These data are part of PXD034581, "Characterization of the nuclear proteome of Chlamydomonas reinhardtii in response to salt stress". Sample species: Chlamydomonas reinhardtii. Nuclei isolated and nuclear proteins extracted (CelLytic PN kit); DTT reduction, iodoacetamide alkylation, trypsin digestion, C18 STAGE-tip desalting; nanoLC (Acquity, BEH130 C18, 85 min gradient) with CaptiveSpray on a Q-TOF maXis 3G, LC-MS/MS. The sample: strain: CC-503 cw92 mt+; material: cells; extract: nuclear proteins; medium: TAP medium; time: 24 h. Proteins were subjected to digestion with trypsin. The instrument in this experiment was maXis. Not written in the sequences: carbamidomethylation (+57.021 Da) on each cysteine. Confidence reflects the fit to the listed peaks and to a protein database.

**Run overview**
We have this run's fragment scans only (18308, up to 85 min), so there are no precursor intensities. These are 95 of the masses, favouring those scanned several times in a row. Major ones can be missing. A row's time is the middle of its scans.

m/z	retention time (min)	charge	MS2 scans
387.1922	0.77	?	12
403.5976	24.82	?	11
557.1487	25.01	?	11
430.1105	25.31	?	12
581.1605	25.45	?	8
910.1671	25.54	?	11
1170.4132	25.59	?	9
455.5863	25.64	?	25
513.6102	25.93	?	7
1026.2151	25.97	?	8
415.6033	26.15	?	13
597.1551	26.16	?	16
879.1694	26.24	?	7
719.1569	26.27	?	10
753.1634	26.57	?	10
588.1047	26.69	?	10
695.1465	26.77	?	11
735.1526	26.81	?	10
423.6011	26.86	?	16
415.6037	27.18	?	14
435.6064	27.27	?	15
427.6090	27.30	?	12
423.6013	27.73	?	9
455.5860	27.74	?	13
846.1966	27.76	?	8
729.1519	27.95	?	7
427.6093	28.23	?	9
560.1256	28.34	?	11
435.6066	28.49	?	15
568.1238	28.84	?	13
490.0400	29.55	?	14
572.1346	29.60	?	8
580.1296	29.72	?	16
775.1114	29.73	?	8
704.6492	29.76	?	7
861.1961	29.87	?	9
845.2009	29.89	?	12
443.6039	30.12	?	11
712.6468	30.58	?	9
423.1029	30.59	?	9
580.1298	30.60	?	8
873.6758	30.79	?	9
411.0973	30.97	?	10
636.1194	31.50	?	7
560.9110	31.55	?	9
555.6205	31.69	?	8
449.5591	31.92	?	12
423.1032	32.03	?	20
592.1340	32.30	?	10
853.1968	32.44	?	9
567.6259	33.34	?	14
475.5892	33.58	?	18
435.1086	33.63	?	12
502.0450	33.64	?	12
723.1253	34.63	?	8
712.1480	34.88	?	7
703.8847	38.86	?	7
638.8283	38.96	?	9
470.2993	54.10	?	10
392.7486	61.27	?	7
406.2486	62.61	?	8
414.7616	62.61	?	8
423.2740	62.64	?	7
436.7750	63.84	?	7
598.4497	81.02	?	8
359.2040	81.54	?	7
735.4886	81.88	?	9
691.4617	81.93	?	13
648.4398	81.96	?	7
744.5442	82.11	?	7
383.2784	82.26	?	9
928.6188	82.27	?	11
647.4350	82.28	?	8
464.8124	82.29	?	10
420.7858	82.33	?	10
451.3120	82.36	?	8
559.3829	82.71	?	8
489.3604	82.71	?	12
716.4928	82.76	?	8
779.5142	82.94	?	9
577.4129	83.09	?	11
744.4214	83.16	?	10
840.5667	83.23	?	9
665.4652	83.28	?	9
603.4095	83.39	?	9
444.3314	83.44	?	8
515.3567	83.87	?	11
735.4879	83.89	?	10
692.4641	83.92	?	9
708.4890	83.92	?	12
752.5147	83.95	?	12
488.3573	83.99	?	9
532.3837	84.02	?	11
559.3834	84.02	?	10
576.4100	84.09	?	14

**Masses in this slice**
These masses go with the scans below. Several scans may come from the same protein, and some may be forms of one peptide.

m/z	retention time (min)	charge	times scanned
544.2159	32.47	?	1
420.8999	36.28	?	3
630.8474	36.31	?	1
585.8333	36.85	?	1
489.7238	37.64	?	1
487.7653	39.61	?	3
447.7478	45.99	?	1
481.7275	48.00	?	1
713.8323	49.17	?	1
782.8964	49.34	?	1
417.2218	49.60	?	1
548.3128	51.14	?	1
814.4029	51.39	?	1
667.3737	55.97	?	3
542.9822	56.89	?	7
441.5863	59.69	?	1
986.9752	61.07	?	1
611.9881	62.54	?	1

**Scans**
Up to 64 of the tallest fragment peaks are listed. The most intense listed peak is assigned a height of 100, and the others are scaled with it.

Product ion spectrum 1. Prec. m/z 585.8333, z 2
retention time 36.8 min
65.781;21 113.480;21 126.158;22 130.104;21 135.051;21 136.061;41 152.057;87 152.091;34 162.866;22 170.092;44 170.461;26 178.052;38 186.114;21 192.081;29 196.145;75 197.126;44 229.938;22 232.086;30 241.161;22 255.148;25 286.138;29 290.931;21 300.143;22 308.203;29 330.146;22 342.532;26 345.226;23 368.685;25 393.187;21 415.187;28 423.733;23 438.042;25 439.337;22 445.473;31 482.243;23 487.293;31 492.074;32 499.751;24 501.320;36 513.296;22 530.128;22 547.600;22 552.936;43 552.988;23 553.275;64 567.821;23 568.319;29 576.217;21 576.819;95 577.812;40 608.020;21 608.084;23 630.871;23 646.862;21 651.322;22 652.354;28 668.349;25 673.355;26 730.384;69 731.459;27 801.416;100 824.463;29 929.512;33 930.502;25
Best match: QIKAGGDGVGLR [probable]
From: Citrate synthase (CHLRE_03g149100v5, A0A2K3DVJ7)
Labelled peaks:
65.781;21[?] 113.480;21[?] 126.158;22[?] 130.104;21[?] 135.051;21[?] 136.061;41[?] 152.057;87[?] 152.091;34[?] 162.866;22[?] 170.092;44[?] 170.461;26[?] 178.052;38[?] 186.114;21[?] 192.081;29[?] 196.145;75[?] 197.126;44[?] 229.938;22[?] 232.086;30[?] 241.161;22[?] 255.148;25[?] 286.138;29[?] 290.931;21[?] 300.143;22[?] 308.203;29[?] 330.146;22[?] 342.532;26[?] 345.226;23[y3] 368.685;25[?] 393.187;21[?] 415.187;28[?] 423.733;23[?] 438.042;25[?] 439.337;22[?] 445.473;31[?] 482.243;23[?] 487.293;31[?] 492.074;32[?] 499.751;24[?] 501.320;36[y5] 513.296;22[y11-NH3 2+] 530.128;22[?] 547.600;22[?] 552.936;43[?] 552.988;23[?] 553.275;64[?] 567.821;23[?] 568.319;29[?] 576.217;21[?] 576.819;95[prec-H2O 2+] 577.812;40[?] 608.020;21[?] 608.084;23[?] 630.871;23[?] 646.862;21[?] 651.322;22[?] 652.354;28[b7-H2O] 668.349;25[?] 673.355;26[y7] 730.384;69[y8] 731.459;27[?] 801.416;100[y9] 824.463;29[?] 929.512;33[y10] 930.502;25[?]

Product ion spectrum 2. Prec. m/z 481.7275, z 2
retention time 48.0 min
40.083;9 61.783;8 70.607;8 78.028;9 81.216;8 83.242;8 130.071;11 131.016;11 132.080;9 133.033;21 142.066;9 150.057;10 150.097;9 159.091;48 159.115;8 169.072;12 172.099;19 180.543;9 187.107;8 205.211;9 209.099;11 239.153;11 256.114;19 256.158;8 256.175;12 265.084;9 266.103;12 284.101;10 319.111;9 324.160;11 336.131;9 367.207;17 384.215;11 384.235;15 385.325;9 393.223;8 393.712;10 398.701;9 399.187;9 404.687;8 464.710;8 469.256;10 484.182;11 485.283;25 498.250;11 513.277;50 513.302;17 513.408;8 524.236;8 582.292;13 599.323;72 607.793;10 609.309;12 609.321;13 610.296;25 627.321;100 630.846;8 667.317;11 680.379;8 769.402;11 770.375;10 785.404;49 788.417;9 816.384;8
Best match: RVAGENWM [secure]
From: Citrate synthase (CHLRE_03g149100v5, A0A2K3DVJ7)
Labelled peaks:
40.083;9[?] 61.783;8[?] 70.607;8[?] 78.028;9[?] 81.216;8[?] 83.242;8[?] 130.071;11[?] 131.016;11[?] 132.080;9[?] 133.033;21[?] 142.066;9[?] 150.057;10[y1] 150.097;9[?] 159.091;48[Imm-W] 159.115;8[?] 169.072;12[?] 172.099;19[?] 180.543;9[?] 187.107;8[?] 205.211;9[?] 209.099;11[?] 239.153;11[b2-NH3] 256.114;19[?] 256.158;8[?] 256.175;12[b2] 265.084;9[?] 266.103;12[?] 284.101;10[?] 319.111;9[?] 324.160;11[?] 336.131;9[?] 367.207;17[b4-NH3] 384.215;11[?] 384.235;15[b4] 385.325;9[?] 393.223;8[?] 393.712;10[?] 398.701;9[?] 399.187;9[?] 404.687;8[?] 464.710;8[?] 469.256;10[?] 484.182;11[?] 485.283;25[a5] 498.250;11[?] 513.277;50[b5] 513.302;17[?] 513.408;8[?] 524.236;8[?] 582.292;13[?] 599.323;72[a6] 607.793;10[?] 609.309;12[b6-H2O] 609.321;13[?] 610.296;25[b6-NH3] 627.321;100[b6] 630.846;8[?] 667.317;11[?] 680.379;8[?] 769.402;11[?] 770.375;10[?] 785.404;49[?] 788.417;9[?] 816.384;8[?]

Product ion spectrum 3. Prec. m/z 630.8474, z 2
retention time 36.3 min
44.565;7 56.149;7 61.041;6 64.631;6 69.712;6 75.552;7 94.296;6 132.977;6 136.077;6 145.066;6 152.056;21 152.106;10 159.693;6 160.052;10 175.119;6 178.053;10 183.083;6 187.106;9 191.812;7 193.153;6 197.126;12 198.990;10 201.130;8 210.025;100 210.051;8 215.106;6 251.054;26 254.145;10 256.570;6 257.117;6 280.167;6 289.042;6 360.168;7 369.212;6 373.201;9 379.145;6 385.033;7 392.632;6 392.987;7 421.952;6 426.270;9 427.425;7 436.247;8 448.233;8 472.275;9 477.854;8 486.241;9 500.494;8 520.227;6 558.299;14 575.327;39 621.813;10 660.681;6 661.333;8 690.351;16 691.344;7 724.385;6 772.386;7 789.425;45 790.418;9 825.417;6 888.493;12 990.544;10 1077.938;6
Best match: GTLTVVDNRTGK [probable]
From: Citrate synthase (CHLRE_03g149100v5, A0A2K3DVJ7)
Labelled peaks:
44.565;7[?] 56.149;7[?] 61.041;6[?] 64.631;6[?] 69.712;6[?] 75.552;7[?] 94.296;6[?] 132.977;6[?] 136.077;6[?] 145.066;6[?] 152.056;21[?] 152.106;10[?] 159.693;6[?] 160.052;10[?] 175.119;6[?] 178.053;10[?] 183.083;6[?] 187.106;9[y2-NH3] 191.812;7[?] 193.153;6[?] 197.126;12[?] 198.990;10[?] 201.130;8[?] 210.025;100[?] 210.051;8[?] 215.106;6[?] 251.054;26[?] 254.145;10[b3-H2O] 256.570;6[?] 257.117;6[?] 280.167;6[?] 289.042;6[?] 360.168;7[?] 369.212;6[?] 373.201;9[b4] 379.145;6[?] 385.033;7[?] 392.632;6[?] 392.987;7[?] 421.952;6[?] 426.270;9[?] 427.425;7[?] 436.247;8[?] 448.233;8[?] 472.275;9[b5] 477.854;8[?] 486.241;9[?] 500.494;8[?] 520.227;6[?] 558.299;14[y5-NH3] 575.327;39[y5] 621.813;10[?] 660.681;6[?] 661.333;8[?] 690.351;16[y6] 691.344;7[?] 724.385;6[?] 772.386;7[y7-NH3] 789.425;45[y7] 790.418;9[?] 825.417;6[?] 888.493;12[y8] 990.544;10[?] 1077.938;6[?]

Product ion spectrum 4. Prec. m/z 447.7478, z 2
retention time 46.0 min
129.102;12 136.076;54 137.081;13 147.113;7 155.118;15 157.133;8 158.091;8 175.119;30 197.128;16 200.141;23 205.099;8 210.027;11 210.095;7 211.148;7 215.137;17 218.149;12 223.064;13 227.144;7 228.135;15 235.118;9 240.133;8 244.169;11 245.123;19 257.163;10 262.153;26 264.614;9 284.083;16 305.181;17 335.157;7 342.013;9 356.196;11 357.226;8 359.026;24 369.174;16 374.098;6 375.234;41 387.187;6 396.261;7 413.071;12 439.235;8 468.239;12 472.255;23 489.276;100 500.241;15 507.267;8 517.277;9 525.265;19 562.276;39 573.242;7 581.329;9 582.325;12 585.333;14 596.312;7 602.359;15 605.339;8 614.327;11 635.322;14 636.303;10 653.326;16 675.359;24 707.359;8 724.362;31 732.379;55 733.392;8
Best match: ELALYSAK [probable]
From: 14-3-3-like protein (erb14, Q7X7A7)
Labelled peaks:
129.102;12[y1-H2O] 136.076;54[Imm-Y] 137.081;13[Imm-Y iso1] 147.113;7[y1] 155.118;15[?] 157.133;8[?] 158.091;8[?] 175.119;30[?] 197.128;16[?] 200.141;23[y2-H2O] 205.099;8[?] 210.027;11[?] 210.095;7[?] 211.148;7[?] 215.137;17[a2] 218.149;12[y2] 223.064;13[?] 227.144;7[?] 228.135;15[?] 235.118;9[?] 240.133;8[?] 244.169;11[?] 245.123;19[?] 257.163;10[?] 262.153;26[?] 264.614;9[?] 284.083;16[?] 305.181;17[y3] 335.157;7[?] 342.013;9[?] 356.196;11[?] 357.226;8[?] 359.026;24[?] 369.174;16[?] 374.098;6[?] 375.234;41[?] 387.187;6[?] 396.261;7[?] 413.071;12[?] 439.235;8[prec-NH3 2+] 468.239;12[y4] 472.255;23[?] 489.276;100[?] 500.241;15[?] 507.267;8[?] 517.277;9[?] 525.265;19[?] 562.276;39[?] 573.242;7[?] 581.329;9[y5] 582.325;12[?] 585.333;14[?] 596.312;7[?] 602.359;15[?] 605.339;8[?] 614.327;11[?] 635.322;14[?] 636.303;10[?] 653.326;16[?] 675.359;24[?] 707.359;8[?] 724.362;31[?] 732.379;55[?] 733.392;8[?]

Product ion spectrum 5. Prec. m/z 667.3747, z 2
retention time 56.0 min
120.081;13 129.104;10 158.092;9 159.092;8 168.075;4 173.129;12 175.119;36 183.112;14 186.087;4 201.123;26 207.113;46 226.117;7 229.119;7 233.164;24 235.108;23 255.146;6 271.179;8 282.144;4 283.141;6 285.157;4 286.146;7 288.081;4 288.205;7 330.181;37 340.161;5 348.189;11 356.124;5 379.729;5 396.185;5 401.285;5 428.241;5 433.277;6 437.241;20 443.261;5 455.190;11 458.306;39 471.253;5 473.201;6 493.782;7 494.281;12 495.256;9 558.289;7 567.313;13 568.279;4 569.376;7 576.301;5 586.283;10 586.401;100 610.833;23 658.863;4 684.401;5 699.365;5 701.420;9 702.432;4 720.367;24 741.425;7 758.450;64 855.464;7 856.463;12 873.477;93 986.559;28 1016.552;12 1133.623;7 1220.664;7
Best match: ISFIDGDKGILR [secure]
From: Citrate synthase (CHLRE_03g149100v5, A0A2K3DVJ7)
Labelled peaks:
120.081;13[Imm-F] 129.104;10[?] 158.092;9[y1-NH3] 159.092;8[?] 168.075;4[?] 173.129;12[a2] 175.119;36[y1] 183.112;14[b2-H2O] 186.087;4[?] 201.123;26[b2] 207.113;46[internal SF-CO] 226.117;7[?] 229.119;7[internal ID] 233.164;24[?] 235.108;23[internal SF] 255.146;6[?] 271.179;8[y2-NH3] 282.144;4[?] 283.141;6[?] 285.157;4[?] 286.146;7[?] 288.081;4[internal DGD] 288.205;7[y2] 330.181;37[b3-H2O] 340.161;5[?] 348.189;11[b3] 356.124;5[?] 379.729;5[y7 2+] 396.185;5[?] 401.285;5[y3] 428.241;5[y8-H2O 2+] 433.277;6[?] 437.241;20[y8 2+] 443.261;5[b4-H2O] 455.190;11[?] 458.306;39[y4] 471.253;5[?] 473.201;6[?] 493.782;7[y9 2+] 494.281;12[?] 495.256;9[?] 558.289;7[b5-H2O] 567.313;13[y10 2+] 568.279;4[?] 569.376;7[y5-NH3] 576.301;5[b5] 586.283;10[?] 586.401;100[y5] 610.833;23[y11 2+] 658.863;4[prec-NH3 2+] 684.401;5[y6-NH3] 699.365;5[?] 701.420;9[y6] 702.432;4[?] 720.367;24[?] 741.425;7[y7-NH3] 758.450;64[y7] 855.464;7[y8-H2O] 856.463;12[?] 873.477;93[y8] 986.559;28[y9] 1016.552;12[?] 1133.623;7[y10] 1220.664;7[y11]

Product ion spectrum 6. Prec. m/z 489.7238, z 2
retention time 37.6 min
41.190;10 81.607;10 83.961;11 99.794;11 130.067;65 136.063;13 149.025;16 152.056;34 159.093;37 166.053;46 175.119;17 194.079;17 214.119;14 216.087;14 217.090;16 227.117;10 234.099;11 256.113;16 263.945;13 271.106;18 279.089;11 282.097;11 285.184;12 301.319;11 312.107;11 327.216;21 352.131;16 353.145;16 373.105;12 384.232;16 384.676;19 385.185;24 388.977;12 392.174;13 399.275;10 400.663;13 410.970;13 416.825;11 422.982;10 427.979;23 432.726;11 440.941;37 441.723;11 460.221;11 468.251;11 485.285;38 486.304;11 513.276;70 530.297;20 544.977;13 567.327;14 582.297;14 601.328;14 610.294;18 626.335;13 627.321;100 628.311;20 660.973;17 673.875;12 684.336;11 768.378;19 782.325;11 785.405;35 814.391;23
Relative to scan 2, this peptide measures about 15.99 Da heavier. The peaks in common include scan 2's b4, b5 and b6. Shifted by that mass: that scan's y1 to 166.053.
Best match: RVAGENWM(ox) [secure]
From: Citrate synthase (CHLRE_03g149100v5, A0A2K3DVJ7)
Labelled peaks:
41.190;10[?] 81.607;10[?] 83.961;11[?] 99.794;11[?] 130.067;65[?] 136.063;13[?] 149.025;16[?] 152.056;34[?] 159.093;37[Imm-W] 166.053;46[y1] 175.119;17[?] 194.079;17[?] 214.119;14[?] 216.087;14[?] 217.090;16[?] 227.117;10[?] 234.099;11[?] 256.113;16[?] 263.945;13[?] 271.106;18[?] 279.089;11[?] 282.097;11[?] 285.184;12[?] 301.319;11[?] 312.107;11[?] 327.216;21[b3] 352.131;16[y2] 353.145;16[?] 373.105;12[?] 384.232;16[b4] 384.676;19[?] 385.185;24[?] 388.977;12[?] 392.174;13[?] 399.275;10[?] 400.663;13[?] 410.970;13[?] 416.825;11[?] 422.982;10[?] 427.979;23[?] 432.726;11[?] 440.941;37[?] 441.723;11[?] 460.221;11[?] 468.251;11[?] 485.285;38[a5] 486.304;11[?] 513.276;70[b5] 530.297;20[?] 544.977;13[?] 567.327;14[?] 582.297;14[?] 601.328;14[?] 610.294;18[b6-NH3] 626.335;13[?] 627.321;100[b6] 628.311;20[?] 660.973;17[?] 673.875;12[?] 684.336;11[?] 768.378;19[?] 782.325;11[?] 785.405;35[?] 814.391;23[?]

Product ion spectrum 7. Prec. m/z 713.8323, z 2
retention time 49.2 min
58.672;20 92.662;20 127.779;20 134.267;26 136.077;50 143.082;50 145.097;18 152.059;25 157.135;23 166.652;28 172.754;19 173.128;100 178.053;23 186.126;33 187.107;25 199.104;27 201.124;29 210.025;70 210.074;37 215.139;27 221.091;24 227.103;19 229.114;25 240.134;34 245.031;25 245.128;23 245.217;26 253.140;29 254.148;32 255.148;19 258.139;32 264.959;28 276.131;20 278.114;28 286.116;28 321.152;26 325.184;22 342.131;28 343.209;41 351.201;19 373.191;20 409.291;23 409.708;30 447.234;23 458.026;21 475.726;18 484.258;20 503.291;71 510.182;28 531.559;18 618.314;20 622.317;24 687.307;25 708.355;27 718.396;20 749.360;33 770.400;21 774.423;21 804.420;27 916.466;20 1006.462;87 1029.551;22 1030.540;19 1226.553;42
Best match: SLGYGAEMDSIQR [probable]
From: Peptidase M11 gametolysin domain-containing protein (CHLRE_09g396772v5, A0A2K3DEM9)
Labelled peaks:
58.672;20[?] 92.662;20[?] 127.779;20[?] 134.267;26[?] 136.077;50[Imm-Y] 143.082;50[?] 145.097;18[?] 152.059;25[?] 157.135;23[?] 166.652;28[?] 172.754;19[?] 173.128;100[a2] 178.053;23[?] 186.126;33[?] 187.107;25[?] 199.104;27[?] 201.124;29[b2] 210.025;70[?] 210.074;37[?] 215.139;27[?] 221.091;24[?] 227.103;19[?] 229.114;25[?] 240.134;34[b3-H2O] 245.031;25[?] 245.128;23[?] 245.217;26[?] 253.140;29[?] 254.148;32[?] 255.148;19[?] 258.139;32[?] 264.959;28[?] 276.131;20[?] 278.114;28[internal GYG] 286.116;28[?] 321.152;26[?] 325.184;22[?] 342.131;28[?] 343.209;41[?] 351.201;19[?] 373.191;20[?] 409.291;23[?] 409.708;30[?] 447.234;23[?] 458.026;21[?] 475.726;18[?] 484.258;20[?] 503.291;71[y4] 510.182;28[?] 531.559;18[?] 618.314;20[y5] 622.317;24[?] 687.307;25[?] 708.355;27[?] 718.396;20[?] 749.360;33[y6] 770.400;21[?] 774.423;21[?] 804.420;27[?] 916.466;20[?] 1006.462;87[y9] 1029.551;22[?] 1030.540;19[?] 1226.553;42[y11]

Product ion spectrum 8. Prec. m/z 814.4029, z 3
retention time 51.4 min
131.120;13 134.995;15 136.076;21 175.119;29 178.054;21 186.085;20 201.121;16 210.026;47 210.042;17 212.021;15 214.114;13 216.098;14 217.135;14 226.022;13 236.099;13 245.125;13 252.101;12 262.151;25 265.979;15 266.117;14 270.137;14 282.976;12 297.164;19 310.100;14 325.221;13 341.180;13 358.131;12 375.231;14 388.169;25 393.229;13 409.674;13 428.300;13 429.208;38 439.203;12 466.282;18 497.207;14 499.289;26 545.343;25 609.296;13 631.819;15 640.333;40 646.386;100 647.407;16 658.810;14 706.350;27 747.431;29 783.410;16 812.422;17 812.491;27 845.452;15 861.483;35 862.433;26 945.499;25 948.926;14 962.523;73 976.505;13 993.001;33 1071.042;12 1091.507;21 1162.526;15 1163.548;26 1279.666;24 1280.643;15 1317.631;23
Best match: AGGDGVGLRTYDPGYTNTTAVISR [secure]
From: Citrate synthase (CHLRE_03g149100v5, A0A2K3DVJ7)
Labelled peaks:
131.120;13[?] 134.995;15[?] 136.076;21[Imm-Y] 175.119;29[y1] 178.054;21[?] 186.085;20[b3] 201.121;16[internal IS] 210.026;47[?] 210.042;17[?] 212.021;15[?] 214.114;13[?] 216.098;14[internal TN] 217.135;14[?] 226.022;13[?] 236.099;13[?] 245.125;13[y2-NH3] 252.101;12[?] 262.151;25[y2] 265.979;15[?] 266.117;14[?] 270.137;14[?] 282.976;12[?] 297.164;19[?] 310.100;14[?] 325.221;13[?] 341.180;13[?] 358.131;12[b5] 375.231;14[y3] 388.169;25[?] 393.229;13[?] 409.674;13[?] 428.300;13[?] 429.208;38[?] 439.203;12[?] 466.282;18[?] 497.207;14[?] 499.289;26[?] 545.343;25[y5] 609.296;13[b8-H2O] 631.819;15[y12-NH3 2+] 640.333;40[y12 2+] 646.386;100[y6] 647.407;16[?] 658.810;14[b14 2+] 706.350;27[?] 747.431;29[y7] 783.410;16[b9] 812.422;17[?] 812.491;27[?] 845.452;15[?] 861.483;35[y8] 862.433;26[?] 945.499;25[y9-NH3] 948.926;14[b19 2+] 962.523;73[y9] 976.505;13[?] 993.001;33[y18 2+] 1071.042;12[y20 2+] 1091.507;21[?] 1162.526;15[b12] 1163.548;26[?] 1279.666;24[y12] 1280.643;15[?] 1317.631;23[?]

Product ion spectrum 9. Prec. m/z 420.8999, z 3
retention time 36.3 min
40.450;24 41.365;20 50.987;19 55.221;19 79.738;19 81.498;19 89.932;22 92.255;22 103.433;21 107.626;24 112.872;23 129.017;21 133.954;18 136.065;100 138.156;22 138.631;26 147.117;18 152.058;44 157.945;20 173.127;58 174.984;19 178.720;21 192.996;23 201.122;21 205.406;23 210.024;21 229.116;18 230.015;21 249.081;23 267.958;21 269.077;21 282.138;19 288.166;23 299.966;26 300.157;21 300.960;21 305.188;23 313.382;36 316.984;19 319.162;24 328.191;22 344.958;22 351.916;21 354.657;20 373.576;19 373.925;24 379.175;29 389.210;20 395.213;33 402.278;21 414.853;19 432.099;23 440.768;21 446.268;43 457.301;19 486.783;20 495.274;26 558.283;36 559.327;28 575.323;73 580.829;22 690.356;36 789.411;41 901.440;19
Same neutral mass as scan 3, at another charge and at about the same time. Recurring here: scan 3's y5, y6 and y7.
Best match: GTLTVVDNRTGK [probable]
From: Citrate synthase (CHLRE_03g149100v5, A0A2K3DVJ7)
Labelled peaks:
40.450;24[?] 41.365;20[?] 50.987;19[?] 55.221;19[?] 79.738;19[?] 81.498;19[?] 89.932;22[?] 92.255;22[?] 103.433;21[?] 107.626;24[?] 112.872;23[?] 129.017;21[?] 133.954;18[?] 136.065;100[?] 138.156;22[?] 138.631;26[?] 147.117;18[?] 152.058;44[?] 157.945;20[?] 173.127;58[?] 174.984;19[?] 178.720;21[?] 192.996;23[?] 201.122;21[?] 205.406;23[?] 210.024;21[?] 229.116;18[?] 230.015;21[?] 249.081;23[?] 267.958;21[?] 269.077;21[?] 282.138;19[?] 288.166;23[y5 2+] 299.966;26[?] 300.157;21[?] 300.960;21[?] 305.188;23[y3] 313.382;36[?] 316.984;19[?] 319.162;24[?] 328.191;22[?] 344.958;22[?] 351.916;21[?] 354.657;20[?] 373.576;19[?] 373.925;24[?] 379.175;29[?] 389.210;20[?] 395.213;33[y7 2+] 402.278;21[?] 414.853;19[?] 432.099;23[?] 440.768;21[?] 446.268;43[?] 457.301;19[?] 486.783;20[?] 495.274;26[y9 2+] 558.283;36[?] 559.327;28[?] 575.323;73[y5] 580.829;22[?] 690.356;36[y6] 789.411;41[y7] 901.440;19[?]

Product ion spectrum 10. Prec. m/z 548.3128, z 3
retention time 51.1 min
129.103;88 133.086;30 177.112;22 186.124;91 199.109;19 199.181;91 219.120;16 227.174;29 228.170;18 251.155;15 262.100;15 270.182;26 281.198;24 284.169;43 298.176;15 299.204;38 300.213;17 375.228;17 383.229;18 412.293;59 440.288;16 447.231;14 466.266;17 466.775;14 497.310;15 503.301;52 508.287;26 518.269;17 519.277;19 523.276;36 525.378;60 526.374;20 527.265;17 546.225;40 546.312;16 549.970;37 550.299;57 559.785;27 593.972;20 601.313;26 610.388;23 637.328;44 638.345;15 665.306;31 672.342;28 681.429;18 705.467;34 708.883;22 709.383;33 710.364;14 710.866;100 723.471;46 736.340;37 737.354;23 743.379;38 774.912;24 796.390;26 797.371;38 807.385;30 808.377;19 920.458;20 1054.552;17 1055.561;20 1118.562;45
Best match: LLGKIPTIAAM(ox)AYHK [secure]
From: Citrate synthase (CHLRE_03g149100v5, A0A2K3DVJ7)
Labelled peaks:
129.103;88[y1-H2O] 133.086;30[?] 177.112;22[?] 186.124;91[?] 199.109;19[?] 199.181;91[a2] 219.120;16[?] 227.174;29[b2] 228.170;18[?] 251.155;15[?] 262.100;15[?] 270.182;26[?] 281.198;24[?] 284.169;43[y2] 298.176;15[?] 299.204;38[internal LGK] 300.213;17[?] 375.228;17[?] 383.229;18[internal PTIA] 412.293;59[b4] 440.288;16[?] 447.231;14[y3] 466.266;17[?] 466.775;14[?] 497.310;15[?] 503.301;52[?] 508.287;26[?] 518.269;17[y4] 519.277;19[?] 523.276;36[?] 525.378;60[b5] 526.374;20[?] 527.265;17[?] 546.225;40[?] 546.312;16[?] 549.970;37[?] 550.299;57[?] 559.785;27[y10 2+] 593.972;20[?] 601.313;26[?] 610.388;23[?] 637.328;44[?] 638.345;15[?] 665.306;31[y5] 672.342;28[y6-CH4SO] 681.429;18[?] 705.467;34[b7-H2O] 708.883;22[y13 2+] 709.383;33[y13 2+ iso1] 710.364;14[?] 710.866;100[?] 723.471;46[b7] 736.340;37[y6] 737.354;23[?] 743.379;38[y7-CH4SO] 774.912;24[?] 796.390;26[?] 797.371;38[?] 807.385;30[y7] 808.377;19[?] 920.458;20[y8] 1054.552;17[?] 1055.561;20[?] 1118.562;45[y10]

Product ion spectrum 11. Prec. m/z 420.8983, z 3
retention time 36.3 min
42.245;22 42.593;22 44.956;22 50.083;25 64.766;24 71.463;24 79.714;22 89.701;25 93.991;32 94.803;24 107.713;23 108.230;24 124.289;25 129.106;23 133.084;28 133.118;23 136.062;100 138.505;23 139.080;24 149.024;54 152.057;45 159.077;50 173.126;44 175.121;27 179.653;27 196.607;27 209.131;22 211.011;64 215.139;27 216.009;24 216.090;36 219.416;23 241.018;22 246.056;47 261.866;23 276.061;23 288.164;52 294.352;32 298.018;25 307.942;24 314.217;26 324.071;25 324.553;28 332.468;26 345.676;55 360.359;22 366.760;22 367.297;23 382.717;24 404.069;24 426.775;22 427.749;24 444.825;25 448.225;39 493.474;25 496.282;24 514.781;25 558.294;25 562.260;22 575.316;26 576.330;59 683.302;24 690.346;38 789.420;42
The same precursor as scan 9 and at about the same time. Shared peaks include scan 9's y5, y5 2+, y6 and y7.
Best match: GTLTVVDNRTGK [probable]
From: Citrate synthase (CHLRE_03g149100v5, A0A2K3DVJ7)
Labelled peaks:
42.245;22[?] 42.593;22[?] 44.956;22[?] 50.083;25[?] 64.766;24[?] 71.463;24[?] 79.714;22[?] 89.701;25[?] 93.991;32[?] 94.803;24[?] 107.713;23[?] 108.230;24[?] 124.289;25[?] 129.106;23[?] 133.084;28[?] 133.118;23[?] 136.062;100[?] 138.505;23[?] 139.080;24[?] 149.024;54[?] 152.057;45[?] 159.077;50[b2] 173.126;44[?] 175.121;27[?] 179.653;27[?] 196.607;27[?] 209.131;22[?] 211.011;64[?] 215.139;27[?] 216.009;24[?] 216.090;36[?] 219.416;23[?] 241.018;22[?] 246.056;47[?] 261.866;23[?] 276.061;23[?] 288.164;52[y5 2+] 294.352;32[?] 298.018;25[?] 307.942;24[?] 314.217;26[?] 324.071;25[?] 324.553;28[?] 332.468;26[?] 345.676;55[y6 2+] 360.359;22[?] 366.760;22[?] 367.297;23[?] 382.717;24[?] 404.069;24[?] 426.775;22[?] 427.749;24[?] 444.825;25[?] 448.225;39[?] 493.474;25[?] 496.282;24[?] 514.781;25[?] 558.294;25[y5-NH3] 562.260;22[?] 575.316;26[y5] 576.330;59[?] 683.302;24[?] 690.346;38[y6] 789.420;42[y7]

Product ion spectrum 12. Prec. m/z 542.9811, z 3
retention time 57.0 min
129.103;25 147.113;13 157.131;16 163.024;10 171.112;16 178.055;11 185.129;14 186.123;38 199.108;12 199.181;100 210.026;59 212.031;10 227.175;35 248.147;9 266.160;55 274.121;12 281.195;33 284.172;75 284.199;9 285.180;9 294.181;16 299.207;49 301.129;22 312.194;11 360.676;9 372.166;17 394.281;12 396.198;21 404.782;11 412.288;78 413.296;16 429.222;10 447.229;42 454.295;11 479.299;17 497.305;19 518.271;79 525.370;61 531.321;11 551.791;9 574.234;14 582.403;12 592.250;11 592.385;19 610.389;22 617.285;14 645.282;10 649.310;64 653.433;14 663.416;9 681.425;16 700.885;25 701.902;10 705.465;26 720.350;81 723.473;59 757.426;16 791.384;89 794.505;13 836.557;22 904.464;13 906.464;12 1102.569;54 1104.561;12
Compared with scan 10, the neutral mass is about 16.00 Da lighter. The peaks in common include that scan's b2, b4, b5, b7, y2, y3 and y4. Shifted by that mass: scan 10's y5 to 649.310, y6 to 720.350, y7 to 791.384, y8 to 904.464, y10 to 1102.569.
Best match: LLGKIPTIAAMAYHK [secure]
From: Citrate synthase (CHLRE_03g149100v5, A0A2K3DVJ7)
Labelled peaks:
129.103;25[y1-H2O] 147.113;13[y1] 157.131;16[internal IA-CO] 163.024;10[?] 171.112;16[internal LG] 178.055;11[?] 185.129;14[internal IA] 186.123;38[internal GK] 199.108;12[internal PT] 199.181;100[a2] 210.026;59[?] 212.031;10[?] 227.175;35[b2] 248.147;9[?] 266.160;55[y2-H2O] 274.121;12[internal AAM] 281.195;33[?] 284.172;75[y2] 284.199;9[b3] 285.180;9[?] 294.181;16[?] 299.207;49[internal LGK] 301.129;22[internal YH] 312.194;11[?] 360.676;9[y6 2+] 372.166;17[internal AYH] 394.281;12[b4-H2O] 396.198;21[y7 2+] 404.782;11[?] 412.288;78[b4] 413.296;16[?] 429.222;10[y3-H2O] 447.229;42[y3] 454.295;11[b9 2+] 479.299;17[?] 497.305;19[?] 518.271;79[y4] 525.370;61[b5] 531.321;11[?] 551.791;9[y10 2+] 574.234;14[?] 582.403;12[?] 592.250;11[?] 592.385;19[?] 610.389;22[?] 617.285;14[?] 645.282;10[?] 649.310;64[y5] 653.433;14[?] 663.416;9[?] 681.425;16[?] 700.885;25[y13 2+] 701.902;10[?] 705.465;26[b7-H2O] 720.350;81[y6] 723.473;59[b7] 757.426;16[y14 2+] 791.384;89[y7] 794.505;13[?] 836.557;22[b8] 904.464;13[y8] 906.464;12[?] 1102.569;54[y10] 1104.561;12[?]

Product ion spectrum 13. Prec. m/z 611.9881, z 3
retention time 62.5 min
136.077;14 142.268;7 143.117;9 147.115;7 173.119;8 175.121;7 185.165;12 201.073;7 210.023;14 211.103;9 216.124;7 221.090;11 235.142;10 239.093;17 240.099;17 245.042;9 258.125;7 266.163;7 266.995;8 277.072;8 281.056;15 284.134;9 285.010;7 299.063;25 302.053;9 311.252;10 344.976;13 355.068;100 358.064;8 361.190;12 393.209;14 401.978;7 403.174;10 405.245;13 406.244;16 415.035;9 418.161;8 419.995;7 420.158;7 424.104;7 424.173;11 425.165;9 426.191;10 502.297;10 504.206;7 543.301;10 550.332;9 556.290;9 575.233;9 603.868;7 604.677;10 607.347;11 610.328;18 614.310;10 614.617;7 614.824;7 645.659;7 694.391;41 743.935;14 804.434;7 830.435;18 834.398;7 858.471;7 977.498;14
Best match: KLYPNVDFYSGLVYR [secure]
From: Citrate synthase (CHLRE_03g149100v5, A0A2K3DVJ7)
Labelled peaks:
136.077;14[Imm-Y] 142.268;7[?] 143.117;9[?] 147.115;7[?] 173.119;8[?] 175.121;7[y1] 185.165;12[?] 201.073;7[?] 210.023;14[?] 211.103;9[?] 216.124;7[?] 221.090;11[?] 235.142;10[?] 239.093;17[?] 240.099;17[?] 245.042;9[?] 258.125;7[?] 266.163;7[?] 266.995;8[?] 277.072;8[?] 281.056;15[?] 284.134;9[?] 285.010;7[?] 299.063;25[?] 302.053;9[?] 311.252;10[?] 344.976;13[?] 355.068;100[?] 358.064;8[?] 361.190;12[?] 393.209;14[?] 401.978;7[?] 403.174;10[?] 405.245;13[b3] 406.244;16[?] 415.035;9[?] 418.161;8[?] 419.995;7[?] 420.158;7[?] 424.104;7[?] 424.173;11[?] 425.165;9[?] 426.191;10[?] 502.297;10[b4] 504.206;7[?] 543.301;10[?] 550.332;9[y4] 556.290;9[?] 575.233;9[?] 603.868;7[?] 604.677;10[?] 607.347;11[y5] 610.328;18[?] 614.310;10[b10 2+] 614.617;7[?] 614.824;7[?] 645.659;7[?] 694.391;41[y6] 743.935;14[?] 804.434;7[?] 830.435;18[b7] 834.398;7[?] 858.471;7[?] 977.498;14[b8]

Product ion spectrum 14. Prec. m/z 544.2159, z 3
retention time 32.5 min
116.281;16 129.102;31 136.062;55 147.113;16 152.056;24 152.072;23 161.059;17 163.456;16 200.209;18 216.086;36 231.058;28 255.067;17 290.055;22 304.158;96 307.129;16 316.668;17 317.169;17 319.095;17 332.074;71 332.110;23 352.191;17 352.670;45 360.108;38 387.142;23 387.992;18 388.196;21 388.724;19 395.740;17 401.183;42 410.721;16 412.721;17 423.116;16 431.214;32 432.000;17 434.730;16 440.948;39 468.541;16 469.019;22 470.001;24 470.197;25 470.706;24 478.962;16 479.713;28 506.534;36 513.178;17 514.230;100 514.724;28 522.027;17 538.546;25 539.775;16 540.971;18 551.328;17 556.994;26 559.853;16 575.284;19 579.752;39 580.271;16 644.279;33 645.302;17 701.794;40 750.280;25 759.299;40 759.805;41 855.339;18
Best match: (ac)-ADDEMAHDERDER [probable]
From: RNA-binding protein 8A (CHLRE_12g526750v5, A8J5G1)
Labelled peaks:
116.281;16[?] 129.102;31[?] 136.062;55[?] 147.113;16[?] 152.056;24[?] 152.072;23[?] 161.059;17[?] 163.456;16[?] 200.209;18[?] 216.086;36[?] 231.058;28[?] 255.067;17[?] 290.055;22[?] 304.158;96[y2] 307.129;16[?] 316.668;17[?] 317.169;17[?] 319.095;17[?] 332.074;71[?] 332.110;23[?] 352.191;17[?] 352.670;45[y5 2+] 360.108;38[?] 387.142;23[?] 387.992;18[?] 388.196;21[?] 388.724;19[?] 395.740;17[?] 401.183;42[y3-H2O] 410.721;16[?] 412.721;17[?] 423.116;16[?] 431.214;32[?] 432.000;17[?] 434.730;16[?] 440.948;39[?] 468.541;16[?] 469.019;22[?] 470.001;24[?] 470.197;25[y7-NH3 2+] 470.706;24[?] 478.962;16[?] 479.713;28[?] 506.534;36[y12 3+] 513.178;17[?] 514.230;100[y8 2+] 514.724;28[?] 522.027;17[?] 538.546;25[prec-NH3 3+] 539.775;16[?] 540.971;18[?] 551.328;17[?] 556.994;26[?] 559.853;16[?] 575.284;19[y4] 579.752;39[y9 2+] 580.271;16[?] 644.279;33[y10 2+] 645.302;17[?] 701.794;40[y11 2+] 750.280;25[y12-H2O 2+] 759.299;40[y12 2+] 759.805;41[y12 2+ iso1] 855.339;18[?]

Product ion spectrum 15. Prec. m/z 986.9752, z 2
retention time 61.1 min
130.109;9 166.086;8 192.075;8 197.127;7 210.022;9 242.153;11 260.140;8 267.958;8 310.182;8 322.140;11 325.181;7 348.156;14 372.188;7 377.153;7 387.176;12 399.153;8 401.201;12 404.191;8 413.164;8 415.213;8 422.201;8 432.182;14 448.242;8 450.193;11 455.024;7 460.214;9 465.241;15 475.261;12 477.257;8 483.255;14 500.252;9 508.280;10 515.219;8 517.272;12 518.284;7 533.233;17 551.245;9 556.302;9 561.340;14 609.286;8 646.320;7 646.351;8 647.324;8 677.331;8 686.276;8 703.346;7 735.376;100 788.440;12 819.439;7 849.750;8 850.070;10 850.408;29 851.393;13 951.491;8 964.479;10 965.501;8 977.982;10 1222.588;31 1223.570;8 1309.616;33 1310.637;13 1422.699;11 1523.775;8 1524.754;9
Best match: TGAGYTLSGAMLDPYSAAAR [probable]
From: MPN domain-containing protein (CHLRE_03g176651v5, A0A2K3DXF9)
Labelled peaks:
130.109;9[?] 166.086;8[?] 192.075;8[?] 197.127;7[?] 210.022;9[?] 242.153;11[?] 260.140;8[?] 267.958;8[?] 310.182;8[?] 322.140;11[internal GYT] 325.181;7[?] 348.156;14[internal PYS] 372.188;7[?] 377.153;7[?] 387.176;12[?] 399.153;8[?] 401.201;12[?] 404.191;8[?] 413.164;8[?] 415.213;8[?] 422.201;8[a5] 432.182;14[b5-H2O] 448.242;8[?] 450.193;11[b5] 455.024;7[?] 460.214;9[?] 465.241;15[?] 475.261;12[y5] 477.257;8[?] 483.255;14[?] 500.252;9[?] 508.280;10[?] 515.219;8[?] 517.272;12[?] 518.284;7[?] 533.233;17[b6-H2O] 551.245;9[b6] 556.302;9[?] 561.340;14[?] 609.286;8[?] 646.320;7[b7-H2O] 646.351;8[?] 647.324;8[?] 677.331;8[?] 686.276;8[?] 703.346;7[y14-NH3 2+] 735.376;100[y7] 788.440;12[?] 819.439;7[?] 849.750;8[?] 850.070;10[?] 850.408;29[y8] 851.393;13[?] 951.491;8[?] 964.479;10[?] 965.501;8[?] 977.982;10[?] 1222.588;31[y12] 1223.570;8[?] 1309.616;33[y13] 1310.637;13[?] 1422.699;11[y14] 1523.775;8[?] 1524.754;9[?]

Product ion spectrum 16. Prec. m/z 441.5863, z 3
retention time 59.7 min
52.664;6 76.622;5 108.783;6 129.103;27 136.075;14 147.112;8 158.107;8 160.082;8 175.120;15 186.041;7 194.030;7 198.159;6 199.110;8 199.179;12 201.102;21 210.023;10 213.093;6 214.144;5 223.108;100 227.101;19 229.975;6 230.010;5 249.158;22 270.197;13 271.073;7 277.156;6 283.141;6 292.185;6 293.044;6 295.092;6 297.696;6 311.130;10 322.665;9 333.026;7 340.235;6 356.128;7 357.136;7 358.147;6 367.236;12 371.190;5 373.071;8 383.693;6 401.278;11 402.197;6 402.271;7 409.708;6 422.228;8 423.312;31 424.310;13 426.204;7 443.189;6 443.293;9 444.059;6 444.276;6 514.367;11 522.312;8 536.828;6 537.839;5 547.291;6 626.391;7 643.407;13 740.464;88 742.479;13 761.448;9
Best match: SYGFKPELLLR [probable]
From: MPN domain-containing protein (CHLRE_03g176651v5, A0A2K3DXF9)
Labelled peaks:
52.664;6[?] 76.622;5[?] 108.783;6[?] 129.103;27[?] 136.075;14[Imm-Y] 147.112;8[?] 158.107;8[?] 160.082;8[?] 175.120;15[y1] 186.041;7[?] 194.030;7[?] 198.159;6[?] 199.110;8[?] 199.179;12[?] 201.102;21[?] 210.023;10[?] 213.093;6[?] 214.144;5[?] 223.108;100[a2] 227.101;19[?] 229.975;6[?] 230.010;5[?] 249.158;22[?] 270.197;13[?] 271.073;7[?] 277.156;6[?] 283.141;6[b5-H2O 2+] 292.185;6[?] 293.044;6[?] 295.092;6[?] 297.696;6[?] 311.130;10[?] 322.665;9[?] 333.026;7[?] 340.235;6[?] 356.128;7[?] 357.136;7[?] 358.147;6[?] 367.236;12[?] 371.190;5[?] 373.071;8[?] 383.693;6[?] 401.278;11[?] 402.197;6[?] 402.271;7[?] 409.708;6[?] 422.228;8[?] 423.312;31[?] 424.310;13[?] 426.204;7[?] 443.189;6[?] 443.293;9[?] 444.059;6[?] 444.276;6[?] 514.367;11[y4] 522.312;8[?] 536.828;6[y9 2+] 537.839;5[?] 547.291;6[?] 626.391;7[y5-NH3] 643.407;13[y5] 740.464;88[y6] 742.479;13[?] 761.448;9[?]

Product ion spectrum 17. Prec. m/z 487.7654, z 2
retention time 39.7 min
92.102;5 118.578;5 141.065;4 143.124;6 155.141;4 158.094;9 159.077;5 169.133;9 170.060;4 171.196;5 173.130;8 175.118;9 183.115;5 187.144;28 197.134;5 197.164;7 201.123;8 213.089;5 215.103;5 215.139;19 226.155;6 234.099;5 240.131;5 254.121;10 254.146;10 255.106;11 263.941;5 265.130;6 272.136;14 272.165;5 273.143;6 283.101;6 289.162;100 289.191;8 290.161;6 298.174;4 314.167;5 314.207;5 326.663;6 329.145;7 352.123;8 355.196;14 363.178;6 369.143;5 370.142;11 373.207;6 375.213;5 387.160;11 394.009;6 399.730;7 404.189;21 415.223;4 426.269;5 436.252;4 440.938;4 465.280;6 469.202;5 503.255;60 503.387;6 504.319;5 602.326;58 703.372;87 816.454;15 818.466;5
Against scan 11, this peptide measures about 286.16 Da lighter. Recurring here: that scan's b2. Moved by the same mass: scan 11's y5 to 289.162 (y2 here), y6 to 404.189 (y3 here), y7 to 503.255 (y4 here).
Best match: GTLTVVDNR [secure]
From: Citrate synthase (CHLRE_03g149100v5, A0A2K3DVJ7)
Labelled peaks:
92.102;5[?] 118.578;5[?] 141.065;4[b2-H2O] 143.124;6[?] 155.141;4[?] 158.094;9[y1-NH3] 159.077;5[b2] 169.133;9[?] 170.060;4[?] 171.196;5[?] 173.130;8[?] 175.118;9[y1] 183.115;5[?] 187.144;28[internal TL-CO] 197.134;5[?] 197.164;7[?] 201.123;8[internal TV] 213.089;5[?] 215.103;5[internal VD] 215.139;19[internal TL] 226.155;6[?] 234.099;5[?] 240.131;5[?] 254.121;10[?] 254.146;10[b3-H2O] 255.106;11[?] 263.941;5[?] 265.130;6[?] 272.136;14[y2-NH3] 272.165;5[b3] 273.143;6[?] 283.101;6[?] 289.162;100[y2] 289.191;8[?] 290.161;6[?] 298.174;4[?] 314.167;5[?] 314.207;5[internal LTV] 326.663;6[?] 329.145;7[internal VDN] 352.123;8[?] 355.196;14[b4-H2O] 363.178;6[?] 369.143;5[?] 370.142;11[?] 373.207;6[b4] 375.213;5[?] 387.160;11[y3-NH3] 394.009;6[?] 399.730;7[y7-H2O 2+] 404.189;21[y3] 415.223;4[?] 426.269;5[?] 436.252;4[?] 440.938;4[?] 465.280;6[?] 469.202;5[?] 503.255;60[y4] 503.387;6[?] 504.319;5[?] 602.326;58[y5] 703.372;87[y6] 816.454;15[y7] 818.466;5[?]

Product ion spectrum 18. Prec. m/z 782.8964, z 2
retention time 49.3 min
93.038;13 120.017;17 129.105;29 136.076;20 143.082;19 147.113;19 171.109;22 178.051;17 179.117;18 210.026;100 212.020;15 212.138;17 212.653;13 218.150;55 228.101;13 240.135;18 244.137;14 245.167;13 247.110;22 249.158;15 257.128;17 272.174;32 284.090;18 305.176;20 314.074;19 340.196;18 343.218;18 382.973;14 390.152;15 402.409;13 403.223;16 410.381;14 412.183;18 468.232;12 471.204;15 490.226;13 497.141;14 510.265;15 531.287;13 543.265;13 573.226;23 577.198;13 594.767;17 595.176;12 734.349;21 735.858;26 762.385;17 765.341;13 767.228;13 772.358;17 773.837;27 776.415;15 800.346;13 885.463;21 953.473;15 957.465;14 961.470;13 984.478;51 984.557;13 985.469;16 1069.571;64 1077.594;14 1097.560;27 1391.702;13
Best match: (ac)-AEANSRELALYSAK [probable]
From: 14-3-3-like protein (erb14, Q7X7A7)
Labelled peaks:
93.038;13[?] 120.017;17[?] 129.105;29[?] 136.076;20[Imm-Y] 143.082;19[?] 147.113;19[y1] 171.109;22[?] 178.051;17[?] 179.117;18[?] 210.026;100[?] 212.020;15[?] 212.138;17[?] 212.653;13[?] 218.150;55[y2] 228.101;13[?] 240.135;18[?] 244.137;14[?] 245.167;13[?] 247.110;22[?] 249.158;15[?] 257.128;17[?] 272.174;32[?] 284.090;18[?] 305.176;20[?] 314.074;19[?] 340.196;18[?] 343.218;18[?] 382.973;14[?] 390.152;15[?] 402.409;13[?] 403.223;16[?] 410.381;14[?] 412.183;18[?] 468.232;12[?] 471.204;15[?] 490.226;13[?] 497.141;14[?] 510.265;15[?] 531.287;13[?] 543.265;13[?] 573.226;23[?] 577.198;13[?] 594.767;17[?] 595.176;12[?] 734.349;21[?] 735.858;26[?] 762.385;17[?] 765.341;13[?] 767.228;13[?] 772.358;17[?] 773.837;27[?] 776.415;15[?] 800.346;13[?] 885.463;21[?] 953.473;15[?] 957.465;14[?] 961.470;13[?] 984.478;51[b9] 984.557;13[?] 985.469;16[?] 1069.571;64[a10] 1077.594;14[?] 1097.560;27[b10] 1391.702;13[?]

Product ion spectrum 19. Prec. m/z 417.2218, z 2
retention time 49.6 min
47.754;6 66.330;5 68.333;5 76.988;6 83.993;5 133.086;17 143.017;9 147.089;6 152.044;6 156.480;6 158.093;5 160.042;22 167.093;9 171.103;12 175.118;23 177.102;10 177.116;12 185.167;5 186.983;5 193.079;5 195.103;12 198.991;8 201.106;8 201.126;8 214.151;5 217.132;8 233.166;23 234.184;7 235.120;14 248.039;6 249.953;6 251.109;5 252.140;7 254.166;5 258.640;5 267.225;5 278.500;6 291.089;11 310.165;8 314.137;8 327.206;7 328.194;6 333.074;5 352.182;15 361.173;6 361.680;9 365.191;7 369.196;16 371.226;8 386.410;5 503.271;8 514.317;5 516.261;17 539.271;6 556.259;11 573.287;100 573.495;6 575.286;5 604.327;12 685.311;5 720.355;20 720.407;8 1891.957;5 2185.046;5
Best match: LFGFGHR [secure]
From: Citrate synthase (CHLRE_03g149100v5, A0A2K3DVJ7)
Labelled peaks:
47.754;6[?] 66.330;5[?] 68.333;5[?] 76.988;6[?] 83.993;5[?] 133.086;17[?] 143.017;9[?] 147.089;6[?] 152.044;6[?] 156.480;6[?] 158.093;5[y1-NH3] 160.042;22[?] 167.093;9[?] 171.103;12[?] 175.118;23[y1] 177.102;10[?] 177.116;12[?] 185.167;5[?] 186.983;5[?] 193.079;5[?] 195.103;12[?] 198.991;8[?] 201.106;8[?] 201.126;8[?] 214.151;5[?] 217.132;8[?] 233.166;23[a2] 234.184;7[?] 235.120;14[?] 248.039;6[?] 249.953;6[?] 251.109;5[?] 252.140;7[?] 254.166;5[?] 258.640;5[y4 2+] 267.225;5[?] 278.500;6[?] 291.089;11[?] 310.165;8[?] 314.137;8[?] 327.206;7[?] 328.194;6[?] 333.074;5[?] 352.182;15[?] 361.173;6[?] 361.680;9[?] 365.191;7[?] 369.196;16[y3] 371.226;8[?] 386.410;5[?] 503.271;8[?] 514.317;5[?] 516.261;17[y4] 539.271;6[?] 556.259;11[y5-NH3] 573.287;100[y5] 573.495;6[?] 575.286;5[?] 604.327;12[?] 685.311;5[?] 720.355;20[y6] 720.407;8[?] 1891.957;5[?] 2185.046;5[?]

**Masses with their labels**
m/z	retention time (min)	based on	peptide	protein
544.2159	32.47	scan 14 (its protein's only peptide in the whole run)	(ac)-ADDEMAHDERDER	RNA-binding protein 8A (A8J5G1) (rests on one peptide)
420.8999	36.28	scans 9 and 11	GTLTVVDNRTGK	Citrate synthase (A0A2K3DVJ7)
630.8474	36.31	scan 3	GTLTVVDNRTGK	Citrate synthase (A0A2K3DVJ7)
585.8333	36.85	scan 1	QIKAGGDGVGLR	Citrate synthase (A0A2K3DVJ7)
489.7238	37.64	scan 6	RVAGENWM(ox)	Citrate synthase (A0A2K3DVJ7)
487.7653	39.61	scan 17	GTLTVVDNR	Citrate synthase (A0A2K3DVJ7)
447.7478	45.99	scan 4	ELALYSAK	erb14
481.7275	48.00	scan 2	RVAGENWM	Citrate synthase (A0A2K3DVJ7)
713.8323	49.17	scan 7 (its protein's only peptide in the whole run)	SLGYGAEMDSIQR	Peptidase M11 gametolysin domain-containing protein (A0A2K3DEM9) (rests on one peptide)
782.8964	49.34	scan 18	(ac)-AEANSRELALYSAK	erb14
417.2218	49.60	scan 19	LFGFGHR	Citrate synthase (A0A2K3DVJ7)
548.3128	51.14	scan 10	LLGKIPTIAAM(ox)AYHK	Citrate synthase (A0A2K3DVJ7)
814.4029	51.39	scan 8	AGGDGVGLRTYDPGYTNTTAVISR	Citrate synthase (A0A2K3DVJ7)
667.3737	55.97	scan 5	ISFIDGDKGILR	Citrate synthase (A0A2K3DVJ7)
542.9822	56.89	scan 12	LLGKIPTIAAMAYHK	Citrate synthase (A0A2K3DVJ7)
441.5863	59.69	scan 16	SYGFKPELLLR	MPN domain-containing protein (A0A2K3DXF9)
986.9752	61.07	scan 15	TGAGYTLSGAMLDPYSAAAR	MPN domain-containing protein (A0A2K3DXF9)
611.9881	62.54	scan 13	KLYPNVDFYSGLVYR	Citrate synthase (A0A2K3DVJ7)

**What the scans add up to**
- Scans 1, 2, 3, 5, 6, 8, 9, 10, 11, 12, 13, 17 and 19: 9 peptides of Citrate synthase (CHLRE_03g149100v5, A0A2K3DVJ7). These scans cover residues 35-46, 65-103, 207-221, 341-347, 397-411 and 488-495 of its 495 residues.
- Scans 4 and 18: 2 peptides of 14-3-3-like protein (erb14, Q7X7A7). These scans cover residues 2-15 of its 247 residues.
- Scans 15 and 16: 2 peptides of MPN domain-containing protein (CHLRE_03g176651v5, A0A2K3DXF9). These scans cover residues 254-284 of its 1126 residues.